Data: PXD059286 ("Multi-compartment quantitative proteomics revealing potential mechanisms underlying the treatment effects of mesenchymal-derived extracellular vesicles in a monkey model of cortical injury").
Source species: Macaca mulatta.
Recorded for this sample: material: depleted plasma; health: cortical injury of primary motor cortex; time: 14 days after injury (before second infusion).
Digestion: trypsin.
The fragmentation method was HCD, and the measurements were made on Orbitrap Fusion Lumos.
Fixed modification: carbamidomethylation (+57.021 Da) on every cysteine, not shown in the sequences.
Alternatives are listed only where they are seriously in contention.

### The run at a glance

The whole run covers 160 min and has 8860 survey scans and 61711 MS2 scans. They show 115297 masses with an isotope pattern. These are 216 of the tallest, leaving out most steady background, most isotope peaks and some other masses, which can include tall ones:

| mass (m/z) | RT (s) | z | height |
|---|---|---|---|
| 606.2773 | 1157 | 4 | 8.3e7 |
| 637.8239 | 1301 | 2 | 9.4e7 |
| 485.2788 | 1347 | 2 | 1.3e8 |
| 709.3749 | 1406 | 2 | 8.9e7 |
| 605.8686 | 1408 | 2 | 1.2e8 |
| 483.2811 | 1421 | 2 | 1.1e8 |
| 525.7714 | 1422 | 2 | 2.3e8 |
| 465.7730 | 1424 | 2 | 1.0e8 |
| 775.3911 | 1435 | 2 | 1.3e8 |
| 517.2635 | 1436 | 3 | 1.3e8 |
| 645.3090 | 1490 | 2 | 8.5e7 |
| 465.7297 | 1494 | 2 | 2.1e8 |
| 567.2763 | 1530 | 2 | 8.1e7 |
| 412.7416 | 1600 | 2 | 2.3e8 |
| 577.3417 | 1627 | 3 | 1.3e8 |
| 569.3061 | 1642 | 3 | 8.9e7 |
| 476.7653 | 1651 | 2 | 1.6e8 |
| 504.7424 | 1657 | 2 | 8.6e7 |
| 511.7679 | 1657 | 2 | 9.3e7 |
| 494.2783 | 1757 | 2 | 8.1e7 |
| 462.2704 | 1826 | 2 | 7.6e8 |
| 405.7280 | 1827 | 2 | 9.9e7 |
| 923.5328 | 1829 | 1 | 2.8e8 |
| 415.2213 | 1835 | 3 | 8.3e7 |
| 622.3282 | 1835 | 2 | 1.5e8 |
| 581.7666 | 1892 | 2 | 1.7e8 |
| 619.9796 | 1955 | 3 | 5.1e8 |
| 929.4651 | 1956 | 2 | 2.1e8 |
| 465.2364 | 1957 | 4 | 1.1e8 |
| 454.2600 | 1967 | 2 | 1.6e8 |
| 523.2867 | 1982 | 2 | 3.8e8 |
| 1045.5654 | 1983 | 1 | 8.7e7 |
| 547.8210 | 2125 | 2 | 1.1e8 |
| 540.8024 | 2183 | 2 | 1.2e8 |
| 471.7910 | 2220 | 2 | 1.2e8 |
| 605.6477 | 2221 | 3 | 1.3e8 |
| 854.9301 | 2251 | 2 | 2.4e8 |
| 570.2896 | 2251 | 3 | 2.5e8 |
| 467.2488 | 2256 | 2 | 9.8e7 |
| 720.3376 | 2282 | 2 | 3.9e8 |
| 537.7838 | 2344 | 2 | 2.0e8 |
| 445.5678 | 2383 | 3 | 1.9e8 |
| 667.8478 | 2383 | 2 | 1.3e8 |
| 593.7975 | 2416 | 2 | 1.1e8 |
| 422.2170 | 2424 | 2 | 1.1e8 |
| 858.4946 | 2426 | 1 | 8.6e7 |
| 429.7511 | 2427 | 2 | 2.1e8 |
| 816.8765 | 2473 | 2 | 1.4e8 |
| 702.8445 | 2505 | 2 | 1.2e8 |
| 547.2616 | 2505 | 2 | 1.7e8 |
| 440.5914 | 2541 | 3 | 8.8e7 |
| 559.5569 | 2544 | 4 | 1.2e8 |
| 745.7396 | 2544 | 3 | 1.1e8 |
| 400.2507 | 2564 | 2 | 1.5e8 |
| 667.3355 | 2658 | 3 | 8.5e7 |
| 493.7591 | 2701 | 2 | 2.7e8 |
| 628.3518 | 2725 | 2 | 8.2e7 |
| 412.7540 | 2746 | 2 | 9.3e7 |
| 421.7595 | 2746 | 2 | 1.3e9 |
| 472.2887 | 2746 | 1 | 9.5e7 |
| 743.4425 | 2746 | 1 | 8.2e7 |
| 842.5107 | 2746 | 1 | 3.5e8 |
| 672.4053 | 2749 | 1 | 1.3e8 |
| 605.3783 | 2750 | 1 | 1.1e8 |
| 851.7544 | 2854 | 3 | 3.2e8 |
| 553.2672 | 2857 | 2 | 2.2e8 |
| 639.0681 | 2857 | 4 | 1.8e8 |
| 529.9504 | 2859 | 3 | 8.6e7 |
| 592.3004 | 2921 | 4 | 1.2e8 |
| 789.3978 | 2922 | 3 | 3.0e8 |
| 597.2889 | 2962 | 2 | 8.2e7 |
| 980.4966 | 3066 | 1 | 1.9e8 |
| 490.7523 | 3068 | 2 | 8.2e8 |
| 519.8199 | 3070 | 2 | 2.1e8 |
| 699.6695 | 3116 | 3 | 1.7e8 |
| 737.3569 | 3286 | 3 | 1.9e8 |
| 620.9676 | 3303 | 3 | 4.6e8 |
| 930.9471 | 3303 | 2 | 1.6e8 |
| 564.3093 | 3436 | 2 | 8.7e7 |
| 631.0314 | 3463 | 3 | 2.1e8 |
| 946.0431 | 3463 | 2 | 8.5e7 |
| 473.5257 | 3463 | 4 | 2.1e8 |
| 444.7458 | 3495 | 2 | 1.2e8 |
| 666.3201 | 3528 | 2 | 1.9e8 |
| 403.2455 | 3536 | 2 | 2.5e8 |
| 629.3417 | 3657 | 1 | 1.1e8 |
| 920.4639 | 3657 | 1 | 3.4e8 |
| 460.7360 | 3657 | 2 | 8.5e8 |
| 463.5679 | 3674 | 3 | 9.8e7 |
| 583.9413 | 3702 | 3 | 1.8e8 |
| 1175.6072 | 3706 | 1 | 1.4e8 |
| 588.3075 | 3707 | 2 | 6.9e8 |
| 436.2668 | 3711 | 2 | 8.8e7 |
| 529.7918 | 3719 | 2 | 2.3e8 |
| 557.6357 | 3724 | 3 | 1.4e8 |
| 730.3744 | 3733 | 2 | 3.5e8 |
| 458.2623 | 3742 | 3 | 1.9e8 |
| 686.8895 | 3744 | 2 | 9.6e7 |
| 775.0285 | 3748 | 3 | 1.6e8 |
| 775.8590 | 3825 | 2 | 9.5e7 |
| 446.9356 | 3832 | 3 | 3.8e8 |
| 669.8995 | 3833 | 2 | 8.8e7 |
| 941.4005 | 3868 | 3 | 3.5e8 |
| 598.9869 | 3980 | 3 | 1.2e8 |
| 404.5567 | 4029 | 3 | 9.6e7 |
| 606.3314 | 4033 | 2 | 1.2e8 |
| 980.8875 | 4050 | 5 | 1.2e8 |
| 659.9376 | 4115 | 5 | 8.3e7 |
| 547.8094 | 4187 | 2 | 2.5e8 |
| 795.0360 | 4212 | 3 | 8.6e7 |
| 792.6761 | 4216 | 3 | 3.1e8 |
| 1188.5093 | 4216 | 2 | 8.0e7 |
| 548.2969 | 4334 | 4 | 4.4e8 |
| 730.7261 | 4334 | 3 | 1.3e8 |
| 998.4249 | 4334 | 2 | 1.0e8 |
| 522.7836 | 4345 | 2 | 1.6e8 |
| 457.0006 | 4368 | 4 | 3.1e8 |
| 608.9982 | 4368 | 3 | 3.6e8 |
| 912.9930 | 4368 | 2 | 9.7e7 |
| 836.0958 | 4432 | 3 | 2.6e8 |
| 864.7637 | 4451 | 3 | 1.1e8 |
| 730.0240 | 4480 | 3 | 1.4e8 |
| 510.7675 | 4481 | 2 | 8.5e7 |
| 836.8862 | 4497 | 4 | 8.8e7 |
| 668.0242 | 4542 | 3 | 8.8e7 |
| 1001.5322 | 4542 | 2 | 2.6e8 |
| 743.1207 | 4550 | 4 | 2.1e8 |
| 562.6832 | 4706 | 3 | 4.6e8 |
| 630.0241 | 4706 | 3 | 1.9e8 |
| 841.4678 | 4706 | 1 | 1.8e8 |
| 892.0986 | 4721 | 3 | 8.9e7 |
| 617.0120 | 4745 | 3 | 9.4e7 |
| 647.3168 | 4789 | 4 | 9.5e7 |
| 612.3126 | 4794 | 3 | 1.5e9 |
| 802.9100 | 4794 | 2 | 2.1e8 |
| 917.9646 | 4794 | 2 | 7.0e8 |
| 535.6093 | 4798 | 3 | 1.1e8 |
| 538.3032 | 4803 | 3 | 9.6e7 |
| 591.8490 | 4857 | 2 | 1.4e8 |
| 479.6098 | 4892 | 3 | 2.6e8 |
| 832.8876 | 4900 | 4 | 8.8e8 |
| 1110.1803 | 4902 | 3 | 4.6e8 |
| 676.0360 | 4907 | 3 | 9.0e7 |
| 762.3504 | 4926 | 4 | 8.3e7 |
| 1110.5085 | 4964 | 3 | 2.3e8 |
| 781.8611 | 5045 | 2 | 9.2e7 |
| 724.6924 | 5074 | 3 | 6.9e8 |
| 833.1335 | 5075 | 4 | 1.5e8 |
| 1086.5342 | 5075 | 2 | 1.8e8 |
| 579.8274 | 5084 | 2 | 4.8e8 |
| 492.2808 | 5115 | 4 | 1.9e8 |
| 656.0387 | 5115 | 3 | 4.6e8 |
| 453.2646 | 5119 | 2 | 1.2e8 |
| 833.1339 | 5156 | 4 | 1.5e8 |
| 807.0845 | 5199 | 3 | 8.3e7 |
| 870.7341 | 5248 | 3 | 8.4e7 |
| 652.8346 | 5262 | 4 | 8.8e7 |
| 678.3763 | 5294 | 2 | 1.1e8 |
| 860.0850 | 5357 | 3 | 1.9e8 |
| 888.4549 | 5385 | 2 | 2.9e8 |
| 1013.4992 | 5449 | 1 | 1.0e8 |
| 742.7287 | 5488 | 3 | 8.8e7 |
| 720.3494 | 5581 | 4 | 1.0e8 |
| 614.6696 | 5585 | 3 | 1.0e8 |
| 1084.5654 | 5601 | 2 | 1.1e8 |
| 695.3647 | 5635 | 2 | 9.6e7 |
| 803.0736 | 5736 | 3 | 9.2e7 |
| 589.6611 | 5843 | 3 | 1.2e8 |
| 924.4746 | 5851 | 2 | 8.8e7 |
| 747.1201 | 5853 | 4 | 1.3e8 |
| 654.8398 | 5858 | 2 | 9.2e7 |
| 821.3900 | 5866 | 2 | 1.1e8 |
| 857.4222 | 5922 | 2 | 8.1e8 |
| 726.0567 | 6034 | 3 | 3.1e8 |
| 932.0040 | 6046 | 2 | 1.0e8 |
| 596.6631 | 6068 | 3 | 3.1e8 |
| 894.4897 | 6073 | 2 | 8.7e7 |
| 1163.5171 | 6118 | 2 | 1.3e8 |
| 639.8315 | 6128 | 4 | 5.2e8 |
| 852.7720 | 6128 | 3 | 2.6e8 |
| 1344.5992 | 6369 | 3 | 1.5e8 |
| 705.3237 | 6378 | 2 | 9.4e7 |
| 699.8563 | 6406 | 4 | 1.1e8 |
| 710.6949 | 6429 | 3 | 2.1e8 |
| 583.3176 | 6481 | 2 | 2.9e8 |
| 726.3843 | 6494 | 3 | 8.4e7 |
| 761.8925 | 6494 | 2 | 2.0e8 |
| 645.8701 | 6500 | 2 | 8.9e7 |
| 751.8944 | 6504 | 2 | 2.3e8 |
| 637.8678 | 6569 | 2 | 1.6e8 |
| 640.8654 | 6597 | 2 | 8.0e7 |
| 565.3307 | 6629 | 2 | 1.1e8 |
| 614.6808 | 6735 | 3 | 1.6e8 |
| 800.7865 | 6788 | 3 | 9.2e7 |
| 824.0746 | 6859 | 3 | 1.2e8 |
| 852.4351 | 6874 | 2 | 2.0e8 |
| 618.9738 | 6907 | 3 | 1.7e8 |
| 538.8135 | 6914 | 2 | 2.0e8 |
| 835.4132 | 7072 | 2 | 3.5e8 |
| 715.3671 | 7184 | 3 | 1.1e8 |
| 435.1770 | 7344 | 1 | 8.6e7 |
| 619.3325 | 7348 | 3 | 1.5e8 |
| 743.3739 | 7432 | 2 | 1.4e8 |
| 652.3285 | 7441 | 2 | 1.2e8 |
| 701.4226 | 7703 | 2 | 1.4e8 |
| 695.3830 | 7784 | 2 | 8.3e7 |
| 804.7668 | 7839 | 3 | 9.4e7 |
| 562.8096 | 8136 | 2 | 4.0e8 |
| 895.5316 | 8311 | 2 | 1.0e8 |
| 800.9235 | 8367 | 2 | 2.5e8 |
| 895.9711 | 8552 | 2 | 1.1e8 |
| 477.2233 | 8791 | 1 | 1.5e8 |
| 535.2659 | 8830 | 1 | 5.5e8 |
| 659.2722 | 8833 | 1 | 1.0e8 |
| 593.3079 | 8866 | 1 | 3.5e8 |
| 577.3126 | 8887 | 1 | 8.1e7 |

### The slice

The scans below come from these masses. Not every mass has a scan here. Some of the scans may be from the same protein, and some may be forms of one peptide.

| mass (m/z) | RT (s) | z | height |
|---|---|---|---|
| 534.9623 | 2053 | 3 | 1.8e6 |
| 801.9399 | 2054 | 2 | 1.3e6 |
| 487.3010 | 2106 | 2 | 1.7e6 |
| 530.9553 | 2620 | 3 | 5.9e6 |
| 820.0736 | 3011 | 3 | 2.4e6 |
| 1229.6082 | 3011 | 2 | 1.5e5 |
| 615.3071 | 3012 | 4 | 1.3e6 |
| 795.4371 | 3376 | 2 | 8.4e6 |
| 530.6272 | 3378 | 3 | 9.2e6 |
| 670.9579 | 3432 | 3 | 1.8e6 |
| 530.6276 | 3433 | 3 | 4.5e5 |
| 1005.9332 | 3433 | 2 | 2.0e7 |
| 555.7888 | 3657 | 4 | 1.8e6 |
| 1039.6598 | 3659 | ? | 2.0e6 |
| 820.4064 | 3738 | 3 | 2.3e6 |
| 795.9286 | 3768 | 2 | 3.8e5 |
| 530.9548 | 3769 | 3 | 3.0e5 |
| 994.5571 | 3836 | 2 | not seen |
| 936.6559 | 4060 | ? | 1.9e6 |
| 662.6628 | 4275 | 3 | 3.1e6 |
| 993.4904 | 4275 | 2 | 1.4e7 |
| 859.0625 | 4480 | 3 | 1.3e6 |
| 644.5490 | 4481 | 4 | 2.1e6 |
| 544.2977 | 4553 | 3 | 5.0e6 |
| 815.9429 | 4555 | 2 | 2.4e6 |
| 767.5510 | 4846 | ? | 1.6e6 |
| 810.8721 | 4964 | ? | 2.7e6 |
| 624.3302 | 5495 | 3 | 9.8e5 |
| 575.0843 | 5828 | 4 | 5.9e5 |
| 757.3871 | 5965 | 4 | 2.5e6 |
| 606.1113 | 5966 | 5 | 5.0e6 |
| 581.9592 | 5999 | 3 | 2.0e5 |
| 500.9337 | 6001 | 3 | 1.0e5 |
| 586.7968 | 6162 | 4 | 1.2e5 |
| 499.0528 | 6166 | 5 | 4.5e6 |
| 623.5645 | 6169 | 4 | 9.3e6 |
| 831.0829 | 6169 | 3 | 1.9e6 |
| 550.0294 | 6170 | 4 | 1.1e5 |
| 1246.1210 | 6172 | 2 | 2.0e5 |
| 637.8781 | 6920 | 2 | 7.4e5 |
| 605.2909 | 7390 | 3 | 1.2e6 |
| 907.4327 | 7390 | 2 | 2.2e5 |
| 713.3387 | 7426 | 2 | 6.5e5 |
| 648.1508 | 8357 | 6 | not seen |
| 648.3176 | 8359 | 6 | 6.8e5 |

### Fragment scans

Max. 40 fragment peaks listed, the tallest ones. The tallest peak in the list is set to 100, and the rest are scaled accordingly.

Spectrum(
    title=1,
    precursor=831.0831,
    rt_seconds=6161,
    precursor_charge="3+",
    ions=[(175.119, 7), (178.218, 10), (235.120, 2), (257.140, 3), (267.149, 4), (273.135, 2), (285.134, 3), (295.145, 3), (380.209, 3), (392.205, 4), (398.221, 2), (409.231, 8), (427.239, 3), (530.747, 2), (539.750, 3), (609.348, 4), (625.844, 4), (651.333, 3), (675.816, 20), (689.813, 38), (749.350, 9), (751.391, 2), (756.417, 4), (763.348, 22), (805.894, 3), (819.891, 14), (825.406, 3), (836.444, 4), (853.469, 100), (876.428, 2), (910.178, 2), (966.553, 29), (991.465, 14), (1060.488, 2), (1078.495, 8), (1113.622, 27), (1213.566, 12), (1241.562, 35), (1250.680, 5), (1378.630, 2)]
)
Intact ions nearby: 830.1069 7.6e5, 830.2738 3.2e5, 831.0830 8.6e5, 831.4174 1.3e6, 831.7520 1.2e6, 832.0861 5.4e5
Proposed sequence: FFAREPQDSYHFLPFSLPHR (prob. 99%)
Source protein: Clusterin (CLU, A0A5F7ZJ02)
Peak identities:
mz,ion
853.469,y7+
689.813,b11++
1241.562,b10+
966.553,y8+
1113.622,y9+
763.348,b12++
991.465,b8+
819.891,b13++
1213.566,a10+
409.231,y3+
1078.495,b9+
175.119,y1+
1250.680,y10+
756.417,y6+
392.205,y3-NH3+
836.444,y7-NH3+
267.149,a2+
625.844,y10++
609.348,y5+
285.134,internal HF
825.406,p-NH3+++
427.239,y7++
257.140,internal HF-CO
539.750,b9++
295.145,b2+
1378.630,b11+
1060.488,b9-H2O+
398.221,internal HFL
530.747,b9-H2O++
235.120,internal PH

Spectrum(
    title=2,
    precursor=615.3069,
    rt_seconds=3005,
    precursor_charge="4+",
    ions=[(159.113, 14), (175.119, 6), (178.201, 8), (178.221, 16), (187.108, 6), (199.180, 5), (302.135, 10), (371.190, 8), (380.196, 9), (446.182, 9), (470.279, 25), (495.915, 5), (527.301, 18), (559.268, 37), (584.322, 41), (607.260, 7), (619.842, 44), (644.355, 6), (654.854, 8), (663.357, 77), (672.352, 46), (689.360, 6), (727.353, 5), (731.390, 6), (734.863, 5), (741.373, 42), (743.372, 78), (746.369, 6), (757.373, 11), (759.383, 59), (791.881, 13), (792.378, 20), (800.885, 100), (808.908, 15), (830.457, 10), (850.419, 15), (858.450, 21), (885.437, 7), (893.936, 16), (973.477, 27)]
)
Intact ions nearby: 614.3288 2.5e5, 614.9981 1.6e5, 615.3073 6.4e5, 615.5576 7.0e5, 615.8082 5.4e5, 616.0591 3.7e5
Proposed sequence: CREILSVDCSANNPAQAQLRR (prob. 99%)
Source protein: Clusterin (CLU, A0A5F7ZJ02)
Peak identities:
mz,ion
800.885,y14++
743.372,y13++
663.357,y12++
759.383,b6+
672.352,b5+
619.842,y11++
741.373,b6-H2O+
584.322,y10++
559.268,b4+
973.477,b8+
470.279,y8++
858.450,b7+
792.378,y14-NH3++
527.301,y9++
893.936,y16++
850.419,y15++
159.113,internal SV-CO
791.881,y14-H2O++
830.457,a7+
302.135,internal SVD
446.182,b3+
380.196,b6++
371.190,b6-H2O++
175.119,y1+
644.355,a5+
731.390,a6+
187.108,internal SV
495.915,y13+++
734.863,y13-NH3++

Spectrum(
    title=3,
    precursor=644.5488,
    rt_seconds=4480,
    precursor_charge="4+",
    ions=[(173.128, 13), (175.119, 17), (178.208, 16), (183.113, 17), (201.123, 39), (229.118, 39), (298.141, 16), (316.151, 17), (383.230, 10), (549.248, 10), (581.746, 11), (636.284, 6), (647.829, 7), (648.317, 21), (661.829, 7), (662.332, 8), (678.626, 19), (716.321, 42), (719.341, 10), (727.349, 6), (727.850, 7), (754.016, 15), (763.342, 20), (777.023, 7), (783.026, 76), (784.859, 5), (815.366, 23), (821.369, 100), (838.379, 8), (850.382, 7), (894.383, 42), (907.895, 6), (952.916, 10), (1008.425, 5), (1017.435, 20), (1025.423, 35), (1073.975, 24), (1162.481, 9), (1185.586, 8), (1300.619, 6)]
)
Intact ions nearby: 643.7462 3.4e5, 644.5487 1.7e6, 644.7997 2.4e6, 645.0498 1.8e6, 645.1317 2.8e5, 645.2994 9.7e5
Proposed sequence: IDSLLENDRQQTHMMDVMQDR (prob. 99%)
Source protein: Clusterin (CLU, A0A5F7ZJ02)
Peak identities:
mz,ion
821.369,y20+++
783.026,y19+++
716.321,y17+++
894.383,y7+
229.118,b2+
201.123,a2+
1025.423,y8+
1073.975,y17++
648.317,y5+
1017.435,y16++
763.342,y6+
678.626,y16+++
316.151,b3+
175.119,y1+
298.141,b3-H2O+
754.016,y18+++
581.746,y9++
952.916,y15++
549.248,y4+
1162.481,y9+
838.379,y13++
647.829,b11-H2O++
1008.425,y16-H2O++

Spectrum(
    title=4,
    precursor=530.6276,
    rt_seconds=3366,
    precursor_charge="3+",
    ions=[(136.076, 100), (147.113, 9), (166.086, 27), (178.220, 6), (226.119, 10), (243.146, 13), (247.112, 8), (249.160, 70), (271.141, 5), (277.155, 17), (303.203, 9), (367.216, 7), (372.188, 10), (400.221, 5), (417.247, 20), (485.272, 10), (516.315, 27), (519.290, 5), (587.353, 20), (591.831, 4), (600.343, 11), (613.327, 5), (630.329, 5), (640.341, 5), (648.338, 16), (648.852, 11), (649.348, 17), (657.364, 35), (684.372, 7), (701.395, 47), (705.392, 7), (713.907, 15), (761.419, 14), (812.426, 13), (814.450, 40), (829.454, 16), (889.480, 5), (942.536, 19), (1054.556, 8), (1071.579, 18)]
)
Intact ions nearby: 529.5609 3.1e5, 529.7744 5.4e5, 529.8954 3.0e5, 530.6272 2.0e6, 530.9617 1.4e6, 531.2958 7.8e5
Proposed sequence: YLNKEIQNAVNGVK (prob. 99%)
Source protein: Clusterin (CLU, A0A5F7ZJ02)
Peak identities:
mz,ion
136.076,imm Y
249.160,a2+
701.395,y7+
657.364,y12++
516.315,y5+
587.353,y6+
417.247,y4+
942.536,y9+
1071.579,y10+
277.155,b2+
649.348,y12-NH3++ M+1
829.454,y8+
648.338,b5+
713.907,y13++
761.419,b6+
812.426,y8-NH3+
243.146,internal NK
648.852,y12-NH3++
600.343,y11++
485.272,internal LNKE
372.188,internal NKE
147.113,y1+
303.203,y3+
1054.556,y10-NH3+
705.392,y13-NH3++
684.372,y7-NH3+
519.290,b4+
630.329,b5-H2O+
271.141,internal VNG
400.221,y4-NH3+
889.480,b7+
591.831,y11-NH3++

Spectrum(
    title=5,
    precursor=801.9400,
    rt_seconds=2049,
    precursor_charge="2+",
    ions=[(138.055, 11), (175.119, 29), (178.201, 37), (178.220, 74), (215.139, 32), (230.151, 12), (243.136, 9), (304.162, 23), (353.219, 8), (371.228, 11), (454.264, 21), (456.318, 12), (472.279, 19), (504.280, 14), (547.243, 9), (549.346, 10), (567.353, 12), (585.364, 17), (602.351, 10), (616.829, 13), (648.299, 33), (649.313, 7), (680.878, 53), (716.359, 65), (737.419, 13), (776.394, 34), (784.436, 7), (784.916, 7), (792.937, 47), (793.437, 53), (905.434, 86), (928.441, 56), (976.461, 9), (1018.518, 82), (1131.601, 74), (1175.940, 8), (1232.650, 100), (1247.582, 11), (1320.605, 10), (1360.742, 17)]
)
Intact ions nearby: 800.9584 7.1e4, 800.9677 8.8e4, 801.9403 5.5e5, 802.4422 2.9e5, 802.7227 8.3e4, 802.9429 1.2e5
Proposed sequence: EIKTLIEKTNEER (prob. 99%)
Source protein: Clusterin (CLU, A0A5F7ZJ02)
Peak identities:
mz,ion
1232.650,y10+
905.434,y7+
1018.518,y8+
1131.601,y9+
793.437,p-NH3++
680.878,y11++
792.937,p-H2O++
776.394,y6+
648.299,y5+
215.139,a2+
175.119,y1+
304.162,y2+
454.264,b4-H2O+
472.279,b4+
585.364,b5+
1360.742,y11+
737.419,y12++
616.829,y10++
456.318,internal IKTL
567.353,b5-H2O+
230.151,internal KT
371.228,b3+
547.243,y4+
243.136,b2+
353.219,b3-H2O+

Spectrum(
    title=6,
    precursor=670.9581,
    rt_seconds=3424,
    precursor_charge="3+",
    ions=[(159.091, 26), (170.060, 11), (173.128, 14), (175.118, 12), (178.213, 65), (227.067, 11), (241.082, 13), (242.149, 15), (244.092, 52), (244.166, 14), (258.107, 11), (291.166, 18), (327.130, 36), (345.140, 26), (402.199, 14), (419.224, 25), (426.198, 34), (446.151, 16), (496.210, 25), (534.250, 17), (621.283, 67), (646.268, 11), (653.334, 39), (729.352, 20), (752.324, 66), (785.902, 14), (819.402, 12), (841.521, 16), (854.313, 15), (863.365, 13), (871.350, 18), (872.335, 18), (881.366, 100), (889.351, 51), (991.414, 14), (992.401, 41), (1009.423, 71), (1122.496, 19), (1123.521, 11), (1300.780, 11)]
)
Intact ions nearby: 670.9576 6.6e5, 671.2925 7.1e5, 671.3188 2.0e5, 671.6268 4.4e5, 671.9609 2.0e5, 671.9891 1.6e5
Proposed sequence: DQTVSDNELQEMSDQGSK (prob. 99%)
Source protein: Clusterin (CLU, A0A5F7ZJ02)
Peak identities:
mz,ion
881.366,y8+
1009.423,y9+
621.283,y6+
752.324,y7+
244.092,b2+
889.351,b8+
992.401,y9-NH3+
327.130,b3-H2O+
426.198,b4-H2O+
345.140,b3+
496.210,y9-H2O++
419.224,y4+
291.166,y3+
534.250,y5+
446.151,internal SDNE
242.149,internal LQ
991.414,y9-H2O+
402.199,y4-NH3+
258.107,internal QE
646.268,b6+
227.067,b2-NH3+

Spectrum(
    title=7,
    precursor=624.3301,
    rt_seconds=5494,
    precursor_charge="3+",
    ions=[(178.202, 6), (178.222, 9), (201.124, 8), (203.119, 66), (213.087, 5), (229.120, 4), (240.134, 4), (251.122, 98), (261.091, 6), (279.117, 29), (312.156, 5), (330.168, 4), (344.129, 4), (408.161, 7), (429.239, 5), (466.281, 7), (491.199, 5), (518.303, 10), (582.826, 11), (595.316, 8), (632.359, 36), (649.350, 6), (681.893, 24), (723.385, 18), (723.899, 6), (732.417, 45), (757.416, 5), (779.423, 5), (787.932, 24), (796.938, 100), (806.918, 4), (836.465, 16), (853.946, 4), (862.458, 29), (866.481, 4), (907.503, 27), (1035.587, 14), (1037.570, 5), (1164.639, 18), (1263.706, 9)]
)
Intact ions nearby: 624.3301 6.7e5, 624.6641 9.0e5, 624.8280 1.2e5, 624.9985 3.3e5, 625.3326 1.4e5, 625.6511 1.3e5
Proposed sequence: FMETVVEKALQEYRK (prob. 99%)
Source protein: Clusterin (CLU, A0A5F7ZJ02)
Peak identities:
mz,ion
796.938,y13++
251.122,a2+
732.417,y12++
632.359,y10++
862.458,y14++
279.117,b2+
907.503,y7+
787.932,y13-H2O++
681.893,y11++
723.385,y5+
1164.639,y9+
836.465,y6+
582.826,y9++
518.303,y8++
1263.706,y10+
595.316,y4+
201.124,internal TV
466.281,y3+
408.161,b3+
261.091,internal ME
723.899,y12-NH3++
491.199,b4-H2O+
312.156,internal ETV-H2O
429.239,internal ETVV
330.168,internal ETV
229.120,internal VE

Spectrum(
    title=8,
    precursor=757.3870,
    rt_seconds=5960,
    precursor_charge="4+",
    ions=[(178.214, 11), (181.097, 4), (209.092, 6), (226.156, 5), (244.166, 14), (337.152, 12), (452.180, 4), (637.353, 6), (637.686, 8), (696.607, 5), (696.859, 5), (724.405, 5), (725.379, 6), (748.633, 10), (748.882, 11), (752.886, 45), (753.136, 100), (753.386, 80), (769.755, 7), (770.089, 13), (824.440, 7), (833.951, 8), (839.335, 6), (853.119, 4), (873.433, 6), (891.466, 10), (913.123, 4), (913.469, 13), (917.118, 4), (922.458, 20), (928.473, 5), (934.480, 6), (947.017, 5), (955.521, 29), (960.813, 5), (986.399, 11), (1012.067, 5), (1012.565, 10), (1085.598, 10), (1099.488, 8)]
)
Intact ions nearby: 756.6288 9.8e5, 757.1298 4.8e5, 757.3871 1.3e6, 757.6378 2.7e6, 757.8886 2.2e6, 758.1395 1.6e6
Proposed sequence: EPQDSYHFLPFSLPHRRPHFFFPK (prob. 90%)
Source protein: Clusterin (CLU, A0A5F7ZJ02)
Peak identities:
mz,ion
753.136,p-NH3++++
753.386,p-NH3++++ M+1
752.886,p-H2O++++
955.521,y15++
244.166,y2+
770.089,y18+++ M+1
337.152,b3-H2O+
986.399,b8-H2O+
1012.565,y16++ M+1
891.466,y21+++
1085.598,y17++
1099.488,b9-H2O+
637.686,y15+++ M+1
769.755,y18+++
209.092,b2-H2O+
839.335,b7-H2O+
637.353,y15+++
947.017,y15-NH3++
960.813,b23+++
928.473,b22+++
226.156,y2-H2O+
1012.067,y16++
452.180,b4-H2O+
853.119,y20+++

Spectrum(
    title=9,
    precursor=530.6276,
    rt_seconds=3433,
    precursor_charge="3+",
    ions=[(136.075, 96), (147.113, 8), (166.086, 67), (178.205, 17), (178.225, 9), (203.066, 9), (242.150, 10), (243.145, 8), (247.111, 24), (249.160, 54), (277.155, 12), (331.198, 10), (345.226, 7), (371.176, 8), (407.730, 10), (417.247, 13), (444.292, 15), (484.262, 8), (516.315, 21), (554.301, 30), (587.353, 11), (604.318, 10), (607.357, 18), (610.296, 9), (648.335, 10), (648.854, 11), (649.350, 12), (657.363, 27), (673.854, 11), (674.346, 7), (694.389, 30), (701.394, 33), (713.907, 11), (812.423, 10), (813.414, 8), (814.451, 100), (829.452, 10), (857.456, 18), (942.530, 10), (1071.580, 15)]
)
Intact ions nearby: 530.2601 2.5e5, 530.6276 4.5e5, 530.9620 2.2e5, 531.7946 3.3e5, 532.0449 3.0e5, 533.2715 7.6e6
The same precursor as scan 4. The peaks in common include that scan's y5+, y6+, y7+, y8+, y9+, y10+, y12++ and y13++.
Proposed sequence: YLNKEIQNAVNGVK (prob. 99%)
Source protein: Clusterin (CLU, A0A5F7ZJ02)
Peak identities:
mz,ion
136.075,imm Y
249.160,a2+
701.394,y7+
657.363,y12++
516.315,y5+
1071.580,y10+
417.247,y4+
277.155,b2+
649.350,y12-NH3++ M+1
713.907,y13++
587.353,y6+
648.854,y12-NH3++
648.335,b5+
829.452,y8+
812.423,y8-NH3+
242.150,internal IQ
942.530,y9+
243.145,internal NK
147.113,y1+

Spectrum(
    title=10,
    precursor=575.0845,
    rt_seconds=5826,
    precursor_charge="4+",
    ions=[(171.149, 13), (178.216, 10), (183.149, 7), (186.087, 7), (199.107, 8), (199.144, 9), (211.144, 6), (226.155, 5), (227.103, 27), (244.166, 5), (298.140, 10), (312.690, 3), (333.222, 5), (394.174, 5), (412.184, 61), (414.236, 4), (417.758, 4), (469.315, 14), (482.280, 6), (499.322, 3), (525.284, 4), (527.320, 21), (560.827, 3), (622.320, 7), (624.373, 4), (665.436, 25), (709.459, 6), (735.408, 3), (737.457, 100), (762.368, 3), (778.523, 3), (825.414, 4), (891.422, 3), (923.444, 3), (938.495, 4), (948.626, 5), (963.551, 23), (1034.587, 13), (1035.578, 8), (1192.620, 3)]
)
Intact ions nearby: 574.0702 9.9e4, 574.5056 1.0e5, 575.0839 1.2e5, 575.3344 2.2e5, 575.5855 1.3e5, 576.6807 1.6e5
Proposed sequence: VVEPPEKDDQLVGLLPVPKPK (prob. 90%)
Source protein: Proline-rich acidic protein 1 (EGK_20208, G7N1G3)
Peak identities:
mz,ion
665.436,y6+
469.315,y4+
171.149,a2+
199.144,b2+
244.166,y2+
226.155,y2-H2O+
948.626,y9+
333.222,y6++
778.523,y7+

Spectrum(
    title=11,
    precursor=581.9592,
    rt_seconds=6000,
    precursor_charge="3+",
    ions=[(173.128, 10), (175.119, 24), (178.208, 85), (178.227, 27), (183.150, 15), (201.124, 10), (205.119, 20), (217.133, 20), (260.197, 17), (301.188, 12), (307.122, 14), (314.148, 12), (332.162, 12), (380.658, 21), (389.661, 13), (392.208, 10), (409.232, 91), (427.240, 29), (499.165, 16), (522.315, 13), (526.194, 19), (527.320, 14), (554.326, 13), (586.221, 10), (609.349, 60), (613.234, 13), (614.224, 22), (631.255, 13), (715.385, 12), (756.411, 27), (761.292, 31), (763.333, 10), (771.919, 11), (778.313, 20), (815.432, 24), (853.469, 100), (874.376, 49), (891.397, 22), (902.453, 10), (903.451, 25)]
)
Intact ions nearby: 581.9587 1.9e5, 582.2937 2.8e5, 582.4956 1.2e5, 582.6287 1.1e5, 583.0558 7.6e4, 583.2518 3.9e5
Relative to scan 1, the neutral mass is about 747.37 Da lighter. The peaks in common include scan 1's y1+, y3+, y5+, y6+, y7+ and y7++. Shifted by that mass, divided by the ion's charge: that scan's b11+ to 631.255 (b5+ here), b12++ to 389.661 (b6++ here).
Proposed sequence: QDSYHFLPFSLPHR (prob. 99%)
Source protein: Clusterin (CLU, A0A5F7ZJ02)
Peak identities:
mz,ion
853.469,y7+
409.232,y3+
609.349,y5+
874.376,b7-NH3+
761.292,b6-NH3+
427.240,y7++
756.411,y6+
175.119,y1+
891.397,b7+
614.224,b5-NH3+
380.658,b6-H2O++
205.119,y3++
778.313,b6+
307.122,b5-H2O++
389.661,b6++
613.234,b5-H2O+
522.315,y4+
631.255,b5+
314.148,internal PFS-H2O
332.162,internal PFS
392.208,y3-NH3+
173.128,internal SL-CO
201.124,internal SL

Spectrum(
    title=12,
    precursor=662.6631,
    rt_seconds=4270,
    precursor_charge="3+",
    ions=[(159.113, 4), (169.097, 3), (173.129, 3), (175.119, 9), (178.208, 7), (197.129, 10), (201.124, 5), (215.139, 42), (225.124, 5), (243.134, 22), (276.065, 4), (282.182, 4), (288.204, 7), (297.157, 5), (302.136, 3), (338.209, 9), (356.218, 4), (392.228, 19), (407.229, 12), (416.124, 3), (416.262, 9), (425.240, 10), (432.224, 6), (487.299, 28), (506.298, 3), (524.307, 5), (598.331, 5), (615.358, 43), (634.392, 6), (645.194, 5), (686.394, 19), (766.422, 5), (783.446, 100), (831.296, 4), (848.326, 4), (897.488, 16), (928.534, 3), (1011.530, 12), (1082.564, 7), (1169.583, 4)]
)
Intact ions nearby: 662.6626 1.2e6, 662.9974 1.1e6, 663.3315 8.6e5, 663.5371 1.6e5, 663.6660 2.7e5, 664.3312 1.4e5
Proposed sequence: EILSVDCSANNPAQAQLR (prob. 99%)
Source protein: Clusterin (CLU, A0A5F7ZJ02)
Peak identities:
mz,ion
783.446,y7+
615.358,y5+
215.139,a2+
487.299,y4+
243.134,b2+
686.394,y6+
392.228,y7++
897.488,y8+
1011.530,y9+
425.240,b4-H2O+
416.262,y3+
338.209,b3-H2O+
175.119,y1+
288.204,y2+
1082.564,y10+
201.124,internal LS
766.422,y7-NH3+
524.307,b5-H2O+
297.157,internal PAQ
225.124,b2-H2O+
598.331,y5-NH3+
356.218,b3+
276.065,internal DC
169.097,internal PA
302.136,internal SVD
173.129,internal LS-CO

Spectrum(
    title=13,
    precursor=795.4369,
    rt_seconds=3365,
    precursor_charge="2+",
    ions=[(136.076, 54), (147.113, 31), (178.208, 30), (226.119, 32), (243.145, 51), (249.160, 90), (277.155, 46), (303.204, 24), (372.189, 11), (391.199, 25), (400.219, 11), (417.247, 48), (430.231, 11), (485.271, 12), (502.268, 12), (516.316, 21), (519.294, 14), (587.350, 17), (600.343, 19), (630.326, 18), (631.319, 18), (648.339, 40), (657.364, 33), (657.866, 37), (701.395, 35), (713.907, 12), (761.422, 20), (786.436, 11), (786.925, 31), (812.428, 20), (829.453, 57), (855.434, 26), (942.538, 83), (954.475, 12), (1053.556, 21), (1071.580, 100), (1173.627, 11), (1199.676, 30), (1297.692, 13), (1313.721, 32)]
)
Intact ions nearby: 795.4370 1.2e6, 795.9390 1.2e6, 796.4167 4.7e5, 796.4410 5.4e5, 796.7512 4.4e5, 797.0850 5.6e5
Same neutral mass as scan 4, at another charge and at about the same time. Shared peaks include that scan's y6+, y7+, y8+, y9+, y10+, y11++, y12++ and y13++.
Proposed sequence: YLNKEIQNAVNGVK (prob. 99%)
Source protein: Clusterin (CLU, A0A5F7ZJ02)
Peak identities:
mz,ion
1071.580,y10+
249.160,a2+
942.538,y9+
829.453,y8+
136.076,imm Y
243.145,internal NK
417.247,y4+
277.155,b2+
648.339,b5+
657.866,y12++ M+1
701.395,y7+
657.364,y12++
1313.721,y12+
147.113,y1+
786.925,p-NH3++
1199.676,y11+
391.199,b3+
303.204,y3+
516.316,y5+
761.422,b6+
812.428,y8-NH3+
600.343,y11++
630.326,b5-H2O+
587.350,y6+
519.294,b4+
485.271,internal LNKE
502.268,b8++
713.907,y13++
1173.627,b10+
372.189,internal NKE
400.219,y4-NH3+
786.436,p-H2O++

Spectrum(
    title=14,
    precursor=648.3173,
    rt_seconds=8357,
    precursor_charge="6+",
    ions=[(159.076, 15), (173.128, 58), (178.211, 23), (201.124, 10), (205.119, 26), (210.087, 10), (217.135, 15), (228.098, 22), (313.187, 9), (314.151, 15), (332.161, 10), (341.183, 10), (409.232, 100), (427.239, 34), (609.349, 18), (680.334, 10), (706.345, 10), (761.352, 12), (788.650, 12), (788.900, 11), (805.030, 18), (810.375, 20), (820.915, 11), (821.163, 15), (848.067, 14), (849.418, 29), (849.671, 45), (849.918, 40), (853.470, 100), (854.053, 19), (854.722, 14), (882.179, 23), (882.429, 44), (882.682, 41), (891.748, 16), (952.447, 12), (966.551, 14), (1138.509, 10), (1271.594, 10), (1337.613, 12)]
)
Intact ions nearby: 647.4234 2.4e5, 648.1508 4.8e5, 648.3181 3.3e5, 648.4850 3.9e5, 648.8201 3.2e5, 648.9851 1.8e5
Proposed sequence: ASSIMDELFQDRFFAREPQDSYHFLPFSLPHR via the M+1 peak (prob. 55%)
Source protein: Clusterin (CLU, A0A5F7ZJ02), if the peptide is right
Peak identities:
mz,ion
409.232,y3+
853.470,y7+
427.239,y7++
205.119,y3++
228.098,b3-H2O+
609.349,y5+
159.076,b2+
314.151,internal PFS-H2O
966.551,y8+
341.183,b4-H2O+
332.161,internal PFS

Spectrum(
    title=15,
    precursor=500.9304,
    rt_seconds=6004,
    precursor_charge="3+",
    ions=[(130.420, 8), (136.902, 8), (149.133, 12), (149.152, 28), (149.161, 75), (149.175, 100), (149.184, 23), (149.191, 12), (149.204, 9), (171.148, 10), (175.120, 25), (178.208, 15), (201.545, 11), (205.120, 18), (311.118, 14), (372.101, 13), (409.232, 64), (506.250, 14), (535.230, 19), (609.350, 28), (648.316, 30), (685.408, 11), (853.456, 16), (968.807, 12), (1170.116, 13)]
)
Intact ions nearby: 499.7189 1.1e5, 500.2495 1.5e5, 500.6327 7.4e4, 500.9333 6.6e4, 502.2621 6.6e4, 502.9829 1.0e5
Compared with scan 11, the neutral mass is about 243.09 Da lighter. The two peak together, so the shorter may have broken off the longer in the ion source. Recurring here: that scan's y1+, y3+, y3++ and y5+. Shifted by that mass: that scan's b6+ to 535.230 (b4+ here), b7+ to 648.316 (b5+ here).
Proposed sequence: SYHFLPFSLPHR (prob. 90%)
Source protein: Clusterin (CLU, A0A5F7ZJ02)
Peak identities:
mz,ion
409.232,y3+
648.316,b5+
609.350,y5+
175.120,y1+
535.230,b4+
205.120,y3++

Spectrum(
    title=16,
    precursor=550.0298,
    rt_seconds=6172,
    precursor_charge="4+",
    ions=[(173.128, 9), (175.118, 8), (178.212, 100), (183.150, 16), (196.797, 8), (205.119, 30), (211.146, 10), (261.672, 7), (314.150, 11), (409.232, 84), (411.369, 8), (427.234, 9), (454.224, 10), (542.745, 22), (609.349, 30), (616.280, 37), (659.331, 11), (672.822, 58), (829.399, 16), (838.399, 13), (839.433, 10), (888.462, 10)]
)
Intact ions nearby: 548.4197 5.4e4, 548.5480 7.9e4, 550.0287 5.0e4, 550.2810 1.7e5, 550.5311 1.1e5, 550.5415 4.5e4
Relative to scan 1, the neutral mass is about 294.14 Da lighter. The two peak together, so the shorter may have broken off the longer in the ion source. Shared peaks include that scan's y1+, y3+, y5+ and y7++. Shifted by that mass, divided by the ion's charge: that scan's b11++ to 542.745 (b9++ here), b12++ to 616.280 (b10++ here), b13++ to 672.822 (b11++ here).
Proposed sequence: AREPQDSYHFLPFSLPHR (prob. 90%)
Source protein: Clusterin (CLU, A0A5F7ZJ02)
Peak identities:
mz,ion
409.232,y3+
672.822,b11++
616.280,b10++
609.349,y5+
205.119,y3++
542.745,b9++
829.399,b14-H2O++
183.150,internal LP-CO
838.399,b14++
211.146,internal LP
427.234,y7++
175.118,y1+

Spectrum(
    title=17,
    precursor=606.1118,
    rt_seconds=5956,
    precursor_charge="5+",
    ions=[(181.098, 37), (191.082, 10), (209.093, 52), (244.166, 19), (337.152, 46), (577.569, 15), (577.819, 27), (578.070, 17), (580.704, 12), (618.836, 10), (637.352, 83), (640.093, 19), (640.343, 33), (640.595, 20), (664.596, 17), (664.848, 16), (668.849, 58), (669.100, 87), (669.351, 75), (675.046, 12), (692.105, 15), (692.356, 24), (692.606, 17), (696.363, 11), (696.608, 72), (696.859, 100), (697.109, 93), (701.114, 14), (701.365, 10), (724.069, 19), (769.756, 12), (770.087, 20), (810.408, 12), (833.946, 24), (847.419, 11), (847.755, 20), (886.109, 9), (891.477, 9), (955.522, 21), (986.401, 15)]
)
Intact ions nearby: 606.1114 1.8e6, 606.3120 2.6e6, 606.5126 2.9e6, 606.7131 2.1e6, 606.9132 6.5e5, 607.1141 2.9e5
The same neutral mass as scan 8, in a different charge state and at about the same time. The peaks in common include scan 8's y2+, y15++, y15+++ and y18+++.
Proposed sequence: EPQDSYHFLPFSLPHRRPHFFFPK (prob. 90%)
Source protein: Clusterin (CLU, A0A5F7ZJ02)
Peak identities:
mz,ion
637.352,y15+++
209.093,b2-H2O+
337.152,b3-H2O+
955.522,y15++
770.087,y18+++ M+1
244.166,y2+
724.069,y17+++
986.401,b8-H2O+
675.046,y16+++
769.756,y18+++

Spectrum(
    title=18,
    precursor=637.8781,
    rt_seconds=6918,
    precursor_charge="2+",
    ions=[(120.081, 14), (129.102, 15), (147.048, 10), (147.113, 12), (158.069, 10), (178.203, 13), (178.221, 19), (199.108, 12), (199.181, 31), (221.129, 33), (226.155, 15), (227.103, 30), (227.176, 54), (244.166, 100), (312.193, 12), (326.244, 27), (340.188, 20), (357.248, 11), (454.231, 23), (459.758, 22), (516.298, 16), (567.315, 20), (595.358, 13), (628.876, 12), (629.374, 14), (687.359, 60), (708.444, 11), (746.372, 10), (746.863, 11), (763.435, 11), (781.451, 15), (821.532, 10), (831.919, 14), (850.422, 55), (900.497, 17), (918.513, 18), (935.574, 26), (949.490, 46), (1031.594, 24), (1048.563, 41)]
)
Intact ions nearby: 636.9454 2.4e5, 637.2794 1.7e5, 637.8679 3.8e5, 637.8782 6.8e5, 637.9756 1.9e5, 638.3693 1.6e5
Proposed sequence: QGFSKEIKIPK (prob. 50%)
Source protein: histone acetyltransferase (KAT2B, A0A5F7Z9G9), if the peptide is right
Peak identities:
mz,ion
244.166,y2+
1031.594,b9+
459.758,b8++
918.513,b8+
900.497,b8-H2O+
516.298,b9++
226.155,y2-H2O+
129.102,y1-H2O+
629.374,p-NH3++
120.081,imm F
147.113,y1+
628.876,p-H2O++
357.248,y3+
Probably co-isolated: LLVVYPWTQR [z=2] - b2+ 227.176, b3+ 326.244, y5+ 687.359, y6+ 850.422, y7+ 949.490, y8+ 1048.563

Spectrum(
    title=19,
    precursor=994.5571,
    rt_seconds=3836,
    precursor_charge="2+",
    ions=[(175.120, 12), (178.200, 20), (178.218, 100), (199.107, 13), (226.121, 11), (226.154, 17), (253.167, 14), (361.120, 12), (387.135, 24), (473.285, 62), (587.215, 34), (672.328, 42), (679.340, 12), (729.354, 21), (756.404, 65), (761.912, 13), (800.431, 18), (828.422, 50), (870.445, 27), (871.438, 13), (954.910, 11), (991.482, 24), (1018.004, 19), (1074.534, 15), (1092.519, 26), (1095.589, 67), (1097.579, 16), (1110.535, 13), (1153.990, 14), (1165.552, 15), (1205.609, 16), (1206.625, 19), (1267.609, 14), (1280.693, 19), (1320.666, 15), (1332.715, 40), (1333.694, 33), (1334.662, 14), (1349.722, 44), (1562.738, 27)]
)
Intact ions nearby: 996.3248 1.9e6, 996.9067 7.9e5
Proposed sequence: no peptide assigned

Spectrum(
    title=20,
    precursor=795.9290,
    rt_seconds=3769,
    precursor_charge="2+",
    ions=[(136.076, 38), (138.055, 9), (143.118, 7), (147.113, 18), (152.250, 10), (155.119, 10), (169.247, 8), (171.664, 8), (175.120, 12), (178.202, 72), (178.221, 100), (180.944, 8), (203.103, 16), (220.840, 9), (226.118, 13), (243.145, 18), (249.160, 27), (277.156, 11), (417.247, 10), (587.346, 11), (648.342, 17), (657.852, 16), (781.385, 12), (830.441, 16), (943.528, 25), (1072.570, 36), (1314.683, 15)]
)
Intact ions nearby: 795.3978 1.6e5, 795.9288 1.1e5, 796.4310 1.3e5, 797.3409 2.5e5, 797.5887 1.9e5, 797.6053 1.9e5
Compared with scan 4, the neutral mass is about 0.98 Da heavier. The peaks in common include that scan's b2+, b5+, y1+, y4+ and y6+. Moved by the same mass, divided by the ion's charge: that scan's y8+ to 830.441, y9+ to 943.528, y10+ to 1072.570, y12++ to 657.852.
Proposed sequence: YLNKEIQN(deam)AVNGVK (prob. 85%); alternatively YLNKEIQ(deam)NAVNGVK (prob. 10%)
Same sequence; the site is what is uncertain.
Source protein: Clusterin (CLU, A0A5F7ZJ02)
Peak identities, assuming the first:
mz,ion
136.076,imm Y
1072.570,y10+
249.160,a2+
943.528,y9+
147.113,y1+
243.145,internal NK
648.342,b5+
830.441,y8+
657.852,y12++
1314.683,y12+
277.156,b2+
587.346,y6+
417.247,y4+

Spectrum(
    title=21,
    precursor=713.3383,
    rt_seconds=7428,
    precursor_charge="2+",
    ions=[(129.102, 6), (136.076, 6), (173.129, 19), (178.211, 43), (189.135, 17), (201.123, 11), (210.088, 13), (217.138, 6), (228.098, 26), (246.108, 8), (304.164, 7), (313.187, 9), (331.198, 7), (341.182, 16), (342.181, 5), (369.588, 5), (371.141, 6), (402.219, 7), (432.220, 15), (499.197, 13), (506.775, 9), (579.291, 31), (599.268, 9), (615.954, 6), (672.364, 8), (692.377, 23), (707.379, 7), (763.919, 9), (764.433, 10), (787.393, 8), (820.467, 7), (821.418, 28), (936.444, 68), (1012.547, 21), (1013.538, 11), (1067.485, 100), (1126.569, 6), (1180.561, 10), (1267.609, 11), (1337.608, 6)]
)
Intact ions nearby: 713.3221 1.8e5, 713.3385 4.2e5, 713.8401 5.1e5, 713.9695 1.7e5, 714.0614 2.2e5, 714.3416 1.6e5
Proposed sequence: ASSIMDELFQDR(me) (prob. 90%)
Source protein: Clusterin (CLU, A0A5F7ZJ02)
Peak identities:
mz,ion
1067.485,y8+
936.444,y7+
579.291,y4+
821.418,y6+
228.098,b3-H2O+
692.377,y5+
173.129,internal SI-CO
189.135,y1+
341.182,b4-H2O+
432.220,y3+
1267.609,y10+
201.123,internal SI
1180.561,y9+
246.108,b3+
304.164,y2+
1337.608,y11-NH3+

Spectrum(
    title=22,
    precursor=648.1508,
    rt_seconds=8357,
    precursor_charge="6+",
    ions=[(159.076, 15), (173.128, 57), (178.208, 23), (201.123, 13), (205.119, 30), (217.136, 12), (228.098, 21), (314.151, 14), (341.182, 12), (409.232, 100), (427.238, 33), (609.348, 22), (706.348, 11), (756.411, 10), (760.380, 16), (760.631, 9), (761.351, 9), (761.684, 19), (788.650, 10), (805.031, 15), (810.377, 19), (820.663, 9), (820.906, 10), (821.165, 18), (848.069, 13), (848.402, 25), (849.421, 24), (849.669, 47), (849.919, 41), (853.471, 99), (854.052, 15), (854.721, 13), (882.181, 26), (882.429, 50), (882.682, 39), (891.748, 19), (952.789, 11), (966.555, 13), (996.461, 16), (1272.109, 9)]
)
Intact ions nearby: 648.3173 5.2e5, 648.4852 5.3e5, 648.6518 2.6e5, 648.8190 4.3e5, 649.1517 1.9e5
Compared with scan 1, this peptide measures about 1392.63 Da heavier. The peaks in common include scan 1's y3+, y5+, y6+, y7+, y7++ and y8+.
Proposed sequence: ASSIMDELFQDRFFAREPQDSYHFLPFSLPHR (prob. 60%)
Source protein: Clusterin (CLU, A0A5F7ZJ02), if the peptide is right
Peak identities:
mz,ion
409.232,y3+
853.471,y7+
427.238,y7++
205.119,y3++
609.348,y5+
228.098,b3-H2O+
159.076,b2+
966.555,y8+
341.182,b4-H2O+
756.411,y6+

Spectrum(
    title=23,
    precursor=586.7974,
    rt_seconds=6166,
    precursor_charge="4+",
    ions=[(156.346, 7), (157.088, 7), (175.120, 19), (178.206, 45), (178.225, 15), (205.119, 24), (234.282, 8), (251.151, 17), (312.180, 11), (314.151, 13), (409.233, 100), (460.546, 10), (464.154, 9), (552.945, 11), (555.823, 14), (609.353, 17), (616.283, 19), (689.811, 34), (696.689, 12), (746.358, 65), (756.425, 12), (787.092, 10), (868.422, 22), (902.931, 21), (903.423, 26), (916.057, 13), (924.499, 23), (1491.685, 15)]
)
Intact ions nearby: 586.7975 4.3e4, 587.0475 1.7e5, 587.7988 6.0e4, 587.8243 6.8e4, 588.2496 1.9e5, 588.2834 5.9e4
Relative to scan 1, the neutral mass is about 147.07 Da lighter. Recurring here: scan 1's y1+, y3+, y5+ and y6+. Moved by the same mass, divided by the ion's charge: that scan's b11++ to 616.283 (b10++ here), b12++ to 689.811 (b11++ here), b13++ to 746.358 (b12++ here).
Proposed sequence: FAREPQDSYHFLPFSLPHR (prob. 90%)
Source protein: Clusterin (CLU, A0A5F7ZJ02)
Peak identities:
mz,ion
409.233,y3+
746.358,b12++
689.811,b11++
903.423,b15-NH3++
205.119,y3++
868.422,b14++
902.931,b15-H2O++
616.283,b10++
175.120,y1+
609.353,y5+
1491.685,b12+
756.425,y6+
312.180,y2+

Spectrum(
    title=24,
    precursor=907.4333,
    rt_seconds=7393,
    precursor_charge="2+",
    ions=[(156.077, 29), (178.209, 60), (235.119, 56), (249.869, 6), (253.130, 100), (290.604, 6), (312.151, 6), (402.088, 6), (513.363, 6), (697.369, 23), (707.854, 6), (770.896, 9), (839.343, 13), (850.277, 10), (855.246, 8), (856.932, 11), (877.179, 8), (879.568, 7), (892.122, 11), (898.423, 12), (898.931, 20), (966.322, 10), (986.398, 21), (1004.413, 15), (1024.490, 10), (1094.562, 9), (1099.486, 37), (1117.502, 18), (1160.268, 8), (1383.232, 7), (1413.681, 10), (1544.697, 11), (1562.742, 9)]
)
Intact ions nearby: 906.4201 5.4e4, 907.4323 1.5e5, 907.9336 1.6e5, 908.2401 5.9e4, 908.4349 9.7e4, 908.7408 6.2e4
Proposed sequence: EPQDSYHFLPFSLPH (prob. 90%)
Source protein: Clusterin (CLU, A0A5F7ZJ02)
Peak identities:
mz,ion
253.130,y2+
235.119,y2-H2O+
1099.486,b9-H2O+
156.077,y1+
697.369,y6+
986.398,b8-H2O+
898.931,p-H2O++ M+1
1117.502,b9+
1004.413,b8+
898.423,p-H2O++
1544.697,b13-NH3+

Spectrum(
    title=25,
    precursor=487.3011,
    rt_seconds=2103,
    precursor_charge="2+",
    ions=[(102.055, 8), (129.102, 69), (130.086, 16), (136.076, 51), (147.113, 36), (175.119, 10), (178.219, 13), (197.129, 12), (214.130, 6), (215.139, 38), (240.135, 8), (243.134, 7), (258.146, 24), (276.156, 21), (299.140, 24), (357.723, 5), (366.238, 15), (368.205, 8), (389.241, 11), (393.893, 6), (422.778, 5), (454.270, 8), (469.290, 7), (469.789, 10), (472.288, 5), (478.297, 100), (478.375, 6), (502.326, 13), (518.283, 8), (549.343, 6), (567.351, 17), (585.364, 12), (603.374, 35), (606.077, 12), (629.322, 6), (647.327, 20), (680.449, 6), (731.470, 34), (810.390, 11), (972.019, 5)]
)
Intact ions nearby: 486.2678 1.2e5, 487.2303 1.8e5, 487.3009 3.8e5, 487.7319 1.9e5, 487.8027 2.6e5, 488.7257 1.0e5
Against scan 5, the neutral mass is about 629.28 Da lighter. Recurring here: that scan's b2+ and b5+. Shifted by that mass: scan 5's y6+ to 147.113 (y1+ here), y7+ to 276.156 (y2+ here), y8+ to 389.241 (y3+ here), y9+ to 502.326 (y4+ here), y10+ to 603.374 (y5+ here).
Proposed sequence: EIKTLIEK (prob. 99%)
Source protein: Clusterin (CLU, A0A5F7ZJ02)
Peak identities:
mz,ion
478.297,p-H2O++
129.102,y1-H2O+
215.139,a2+
147.113,y1+
603.374,y5+
731.470,y6+
258.146,y2-H2O+
276.156,y2+
567.351,b5-H2O+
130.086,y1-NH3+
366.238,y6++
502.326,y4+
585.364,b5+
389.241,y3+
454.270,b4-H2O+
102.055,a1+
243.134,b2+
422.778,y7++
357.723,y6-NH3++

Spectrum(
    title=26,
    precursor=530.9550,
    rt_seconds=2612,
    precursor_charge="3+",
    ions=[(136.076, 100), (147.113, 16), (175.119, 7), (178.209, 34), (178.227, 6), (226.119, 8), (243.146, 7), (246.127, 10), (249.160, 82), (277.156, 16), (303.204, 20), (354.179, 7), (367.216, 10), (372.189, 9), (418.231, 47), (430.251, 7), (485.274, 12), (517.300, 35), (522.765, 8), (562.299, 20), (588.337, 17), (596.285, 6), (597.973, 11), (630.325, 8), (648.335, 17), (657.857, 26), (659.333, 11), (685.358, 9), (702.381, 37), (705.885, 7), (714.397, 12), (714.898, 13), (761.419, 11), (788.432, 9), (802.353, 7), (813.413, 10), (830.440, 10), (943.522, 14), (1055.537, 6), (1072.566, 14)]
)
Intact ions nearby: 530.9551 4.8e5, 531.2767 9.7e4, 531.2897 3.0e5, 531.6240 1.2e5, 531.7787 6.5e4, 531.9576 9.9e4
Same neutral mass as scan 20, at another charge, but 19 min earlier. A modification may sit on another residue here, which would move the fragments between the two sites. Recurring here: that scan's b2+, b5+, y1+, y8+, y9+, y10+ and y12++.
Proposed sequence: YLNKEIQNAVN(deam)GVK (prob. 99%)
Source protein: Clusterin (CLU, A0A5F7ZJ02)
Peak identities:
mz,ion
136.076,imm Y
249.160,a2+
418.231,y4+
702.381,y7+
517.300,y5+
657.857,y12++
303.204,y3+
588.337,y6+
648.335,b5+
147.113,y1+
277.156,b2+
943.522,y9+
1072.566,y10+
714.898,y13++ M+1
714.397,y13++
485.274,internal LNKE
761.419,b6+
813.413,y8-NH3+
830.440,y8+
372.189,internal NKE
685.358,y7-NH3+
630.325,b5-H2O+
354.179,internal NKE-H2O
705.885,y13-NH3++
243.146,internal NK
1055.537,y10-NH3+

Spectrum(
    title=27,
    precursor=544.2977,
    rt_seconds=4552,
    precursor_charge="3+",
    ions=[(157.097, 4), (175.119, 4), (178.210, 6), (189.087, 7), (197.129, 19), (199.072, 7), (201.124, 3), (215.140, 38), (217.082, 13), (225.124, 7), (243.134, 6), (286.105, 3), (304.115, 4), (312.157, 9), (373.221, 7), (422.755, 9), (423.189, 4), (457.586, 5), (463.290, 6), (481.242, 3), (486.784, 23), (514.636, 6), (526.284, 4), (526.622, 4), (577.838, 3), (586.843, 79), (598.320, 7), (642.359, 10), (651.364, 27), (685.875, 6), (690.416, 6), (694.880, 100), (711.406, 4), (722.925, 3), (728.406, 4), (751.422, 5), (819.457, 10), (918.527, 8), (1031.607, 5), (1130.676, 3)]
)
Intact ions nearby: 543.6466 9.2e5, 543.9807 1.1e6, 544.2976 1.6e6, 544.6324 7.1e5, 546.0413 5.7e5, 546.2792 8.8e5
Proposed sequence: ELSESLQVAERLTR (prob. 99%)
Source protein: Clusterin (CLU, A0A5F7ZJ02)
Peak identities:
mz,ion
694.880,y12++
586.843,y10++
215.140,a2+
651.364,y11++
486.784,y8++
217.082,internal SE
642.359,y11-H2O++
312.157,b3-H2O+
422.755,y7++
225.124,b2-H2O+
199.072,internal SE-H2O
373.221,y6++
189.087,internal SE-CO
685.875,y12-H2O++
243.134,b2+
751.422,y13++
175.119,y1+
304.115,internal SES
728.406,y6-NH3+
577.838,y10-H2O++
286.105,internal SES-H2O
201.124,internal LS
Probably co-isolated: SPNSIVIVENLTSKK [z=3] - y4+ 463.290, b6+ 598.320, y6+ 690.416, b7+ 711.406, y7+ 819.457, y8+ 918.527, y9+ 1031.607, y10+ 1130.676

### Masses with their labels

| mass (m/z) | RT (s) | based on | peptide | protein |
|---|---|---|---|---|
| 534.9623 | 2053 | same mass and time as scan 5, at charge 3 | EIKTLIEKTNEER | CLU |
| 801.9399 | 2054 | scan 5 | EIKTLIEKTNEER | CLU |
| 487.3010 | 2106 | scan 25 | EIKTLIEK | CLU |
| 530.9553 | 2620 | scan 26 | YLNKEIQNAVN(deam)GVK | CLU |
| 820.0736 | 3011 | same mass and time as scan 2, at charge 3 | CREILSVDCSANNPAQAQLRR | CLU |
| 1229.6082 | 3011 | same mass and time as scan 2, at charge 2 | CREILSVDCSANNPAQAQLRR | CLU |
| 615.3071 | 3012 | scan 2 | CREILSVDCSANNPAQAQLRR | CLU |
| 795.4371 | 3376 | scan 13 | YLNKEIQNAVNGVK | CLU |
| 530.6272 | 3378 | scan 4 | YLNKEIQNAVNGVK | CLU |
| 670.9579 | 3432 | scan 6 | DQTVSDNELQEMSDQGSK | CLU |
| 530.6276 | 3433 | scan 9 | YLNKEIQNAVNGVK | CLU |
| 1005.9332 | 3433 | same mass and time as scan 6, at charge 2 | DQTVSDNELQEMSDQGSK | CLU |
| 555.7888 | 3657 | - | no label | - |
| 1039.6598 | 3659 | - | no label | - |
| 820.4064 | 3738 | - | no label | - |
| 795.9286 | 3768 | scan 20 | YLNKEIQN(deam)AVNGVK (site uncertain) | CLU |
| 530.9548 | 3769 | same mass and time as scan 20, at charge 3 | YLNKEIQN(deam)AVNGVK (site uncertain) | CLU |
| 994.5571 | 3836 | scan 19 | no label | - |
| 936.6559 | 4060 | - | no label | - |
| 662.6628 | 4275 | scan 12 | EILSVDCSANNPAQAQLR | CLU |
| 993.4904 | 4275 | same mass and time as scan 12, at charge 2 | EILSVDCSANNPAQAQLR | CLU |
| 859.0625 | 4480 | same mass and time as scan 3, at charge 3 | IDSLLENDRQQTHMMDVMQDR | CLU |
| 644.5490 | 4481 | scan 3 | IDSLLENDRQQTHMMDVMQDR | CLU |
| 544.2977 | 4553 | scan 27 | ELSESLQVAERLTR | CLU |
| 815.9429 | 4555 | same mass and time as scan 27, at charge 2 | ELSESLQVAERLTR | CLU |
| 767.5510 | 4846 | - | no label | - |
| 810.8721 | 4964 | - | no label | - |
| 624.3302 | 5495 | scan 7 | FMETVVEKALQEYRK | CLU |
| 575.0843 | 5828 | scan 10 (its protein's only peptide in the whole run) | VVEPPEKDDQLVGLLPVPKPK | Proline-rich acidic protein 1 (G7N1G3) (rests on one peptide) |
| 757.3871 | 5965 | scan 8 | EPQDSYHFLPFSLPHRRPHFFFPK | CLU |
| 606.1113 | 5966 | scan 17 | EPQDSYHFLPFSLPHRRPHFFFPK | CLU |
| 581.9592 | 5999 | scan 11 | QDSYHFLPFSLPHR | CLU |
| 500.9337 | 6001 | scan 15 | SYHFLPFSLPHR | CLU |
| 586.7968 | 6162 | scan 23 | FAREPQDSYHFLPFSLPHR | CLU |
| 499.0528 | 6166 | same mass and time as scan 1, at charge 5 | FFAREPQDSYHFLPFSLPHR | CLU |
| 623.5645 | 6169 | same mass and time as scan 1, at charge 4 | FFAREPQDSYHFLPFSLPHR | CLU |
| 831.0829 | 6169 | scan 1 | FFAREPQDSYHFLPFSLPHR | CLU |
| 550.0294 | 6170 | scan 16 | AREPQDSYHFLPFSLPHR | CLU |
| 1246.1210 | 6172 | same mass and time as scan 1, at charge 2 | FFAREPQDSYHFLPFSLPHR | CLU |
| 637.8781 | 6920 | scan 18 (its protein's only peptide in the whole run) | QGFSKEIKIPK (uncertain) | KAT2B, if the peptide is right (rests on one peptide) |
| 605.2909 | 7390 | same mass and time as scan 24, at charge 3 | EPQDSYHFLPFSLPH | CLU |
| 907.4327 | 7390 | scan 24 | EPQDSYHFLPFSLPH | CLU |
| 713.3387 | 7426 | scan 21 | ASSIMDELFQDR(me) | CLU |
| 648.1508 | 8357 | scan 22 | ASSIMDELFQDRFFAREPQDSYHFLPFSLPHR (uncertain) | CLU, if the peptide is right |
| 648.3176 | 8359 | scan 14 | ASSIMDELFQDRFFAREPQDSYHFLPFSLPHR via the M+1 peak (uncertain) | CLU, if the peptide is right |

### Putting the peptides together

- Scans 1, 2, 3, 4, 5, 6, 7, 8, 9, 11, 12, 13, 15, 16, 17, 20, 21, 23, 24, 25, 26 and 27: 17 peptides of Clusterin (CLU, A0A5F7ZJ02). These scans cover residues 63-107, 199-219, 223-262, 345-379 and 470-484 of its 489 residues. Scans 14 and 22 may belong here too.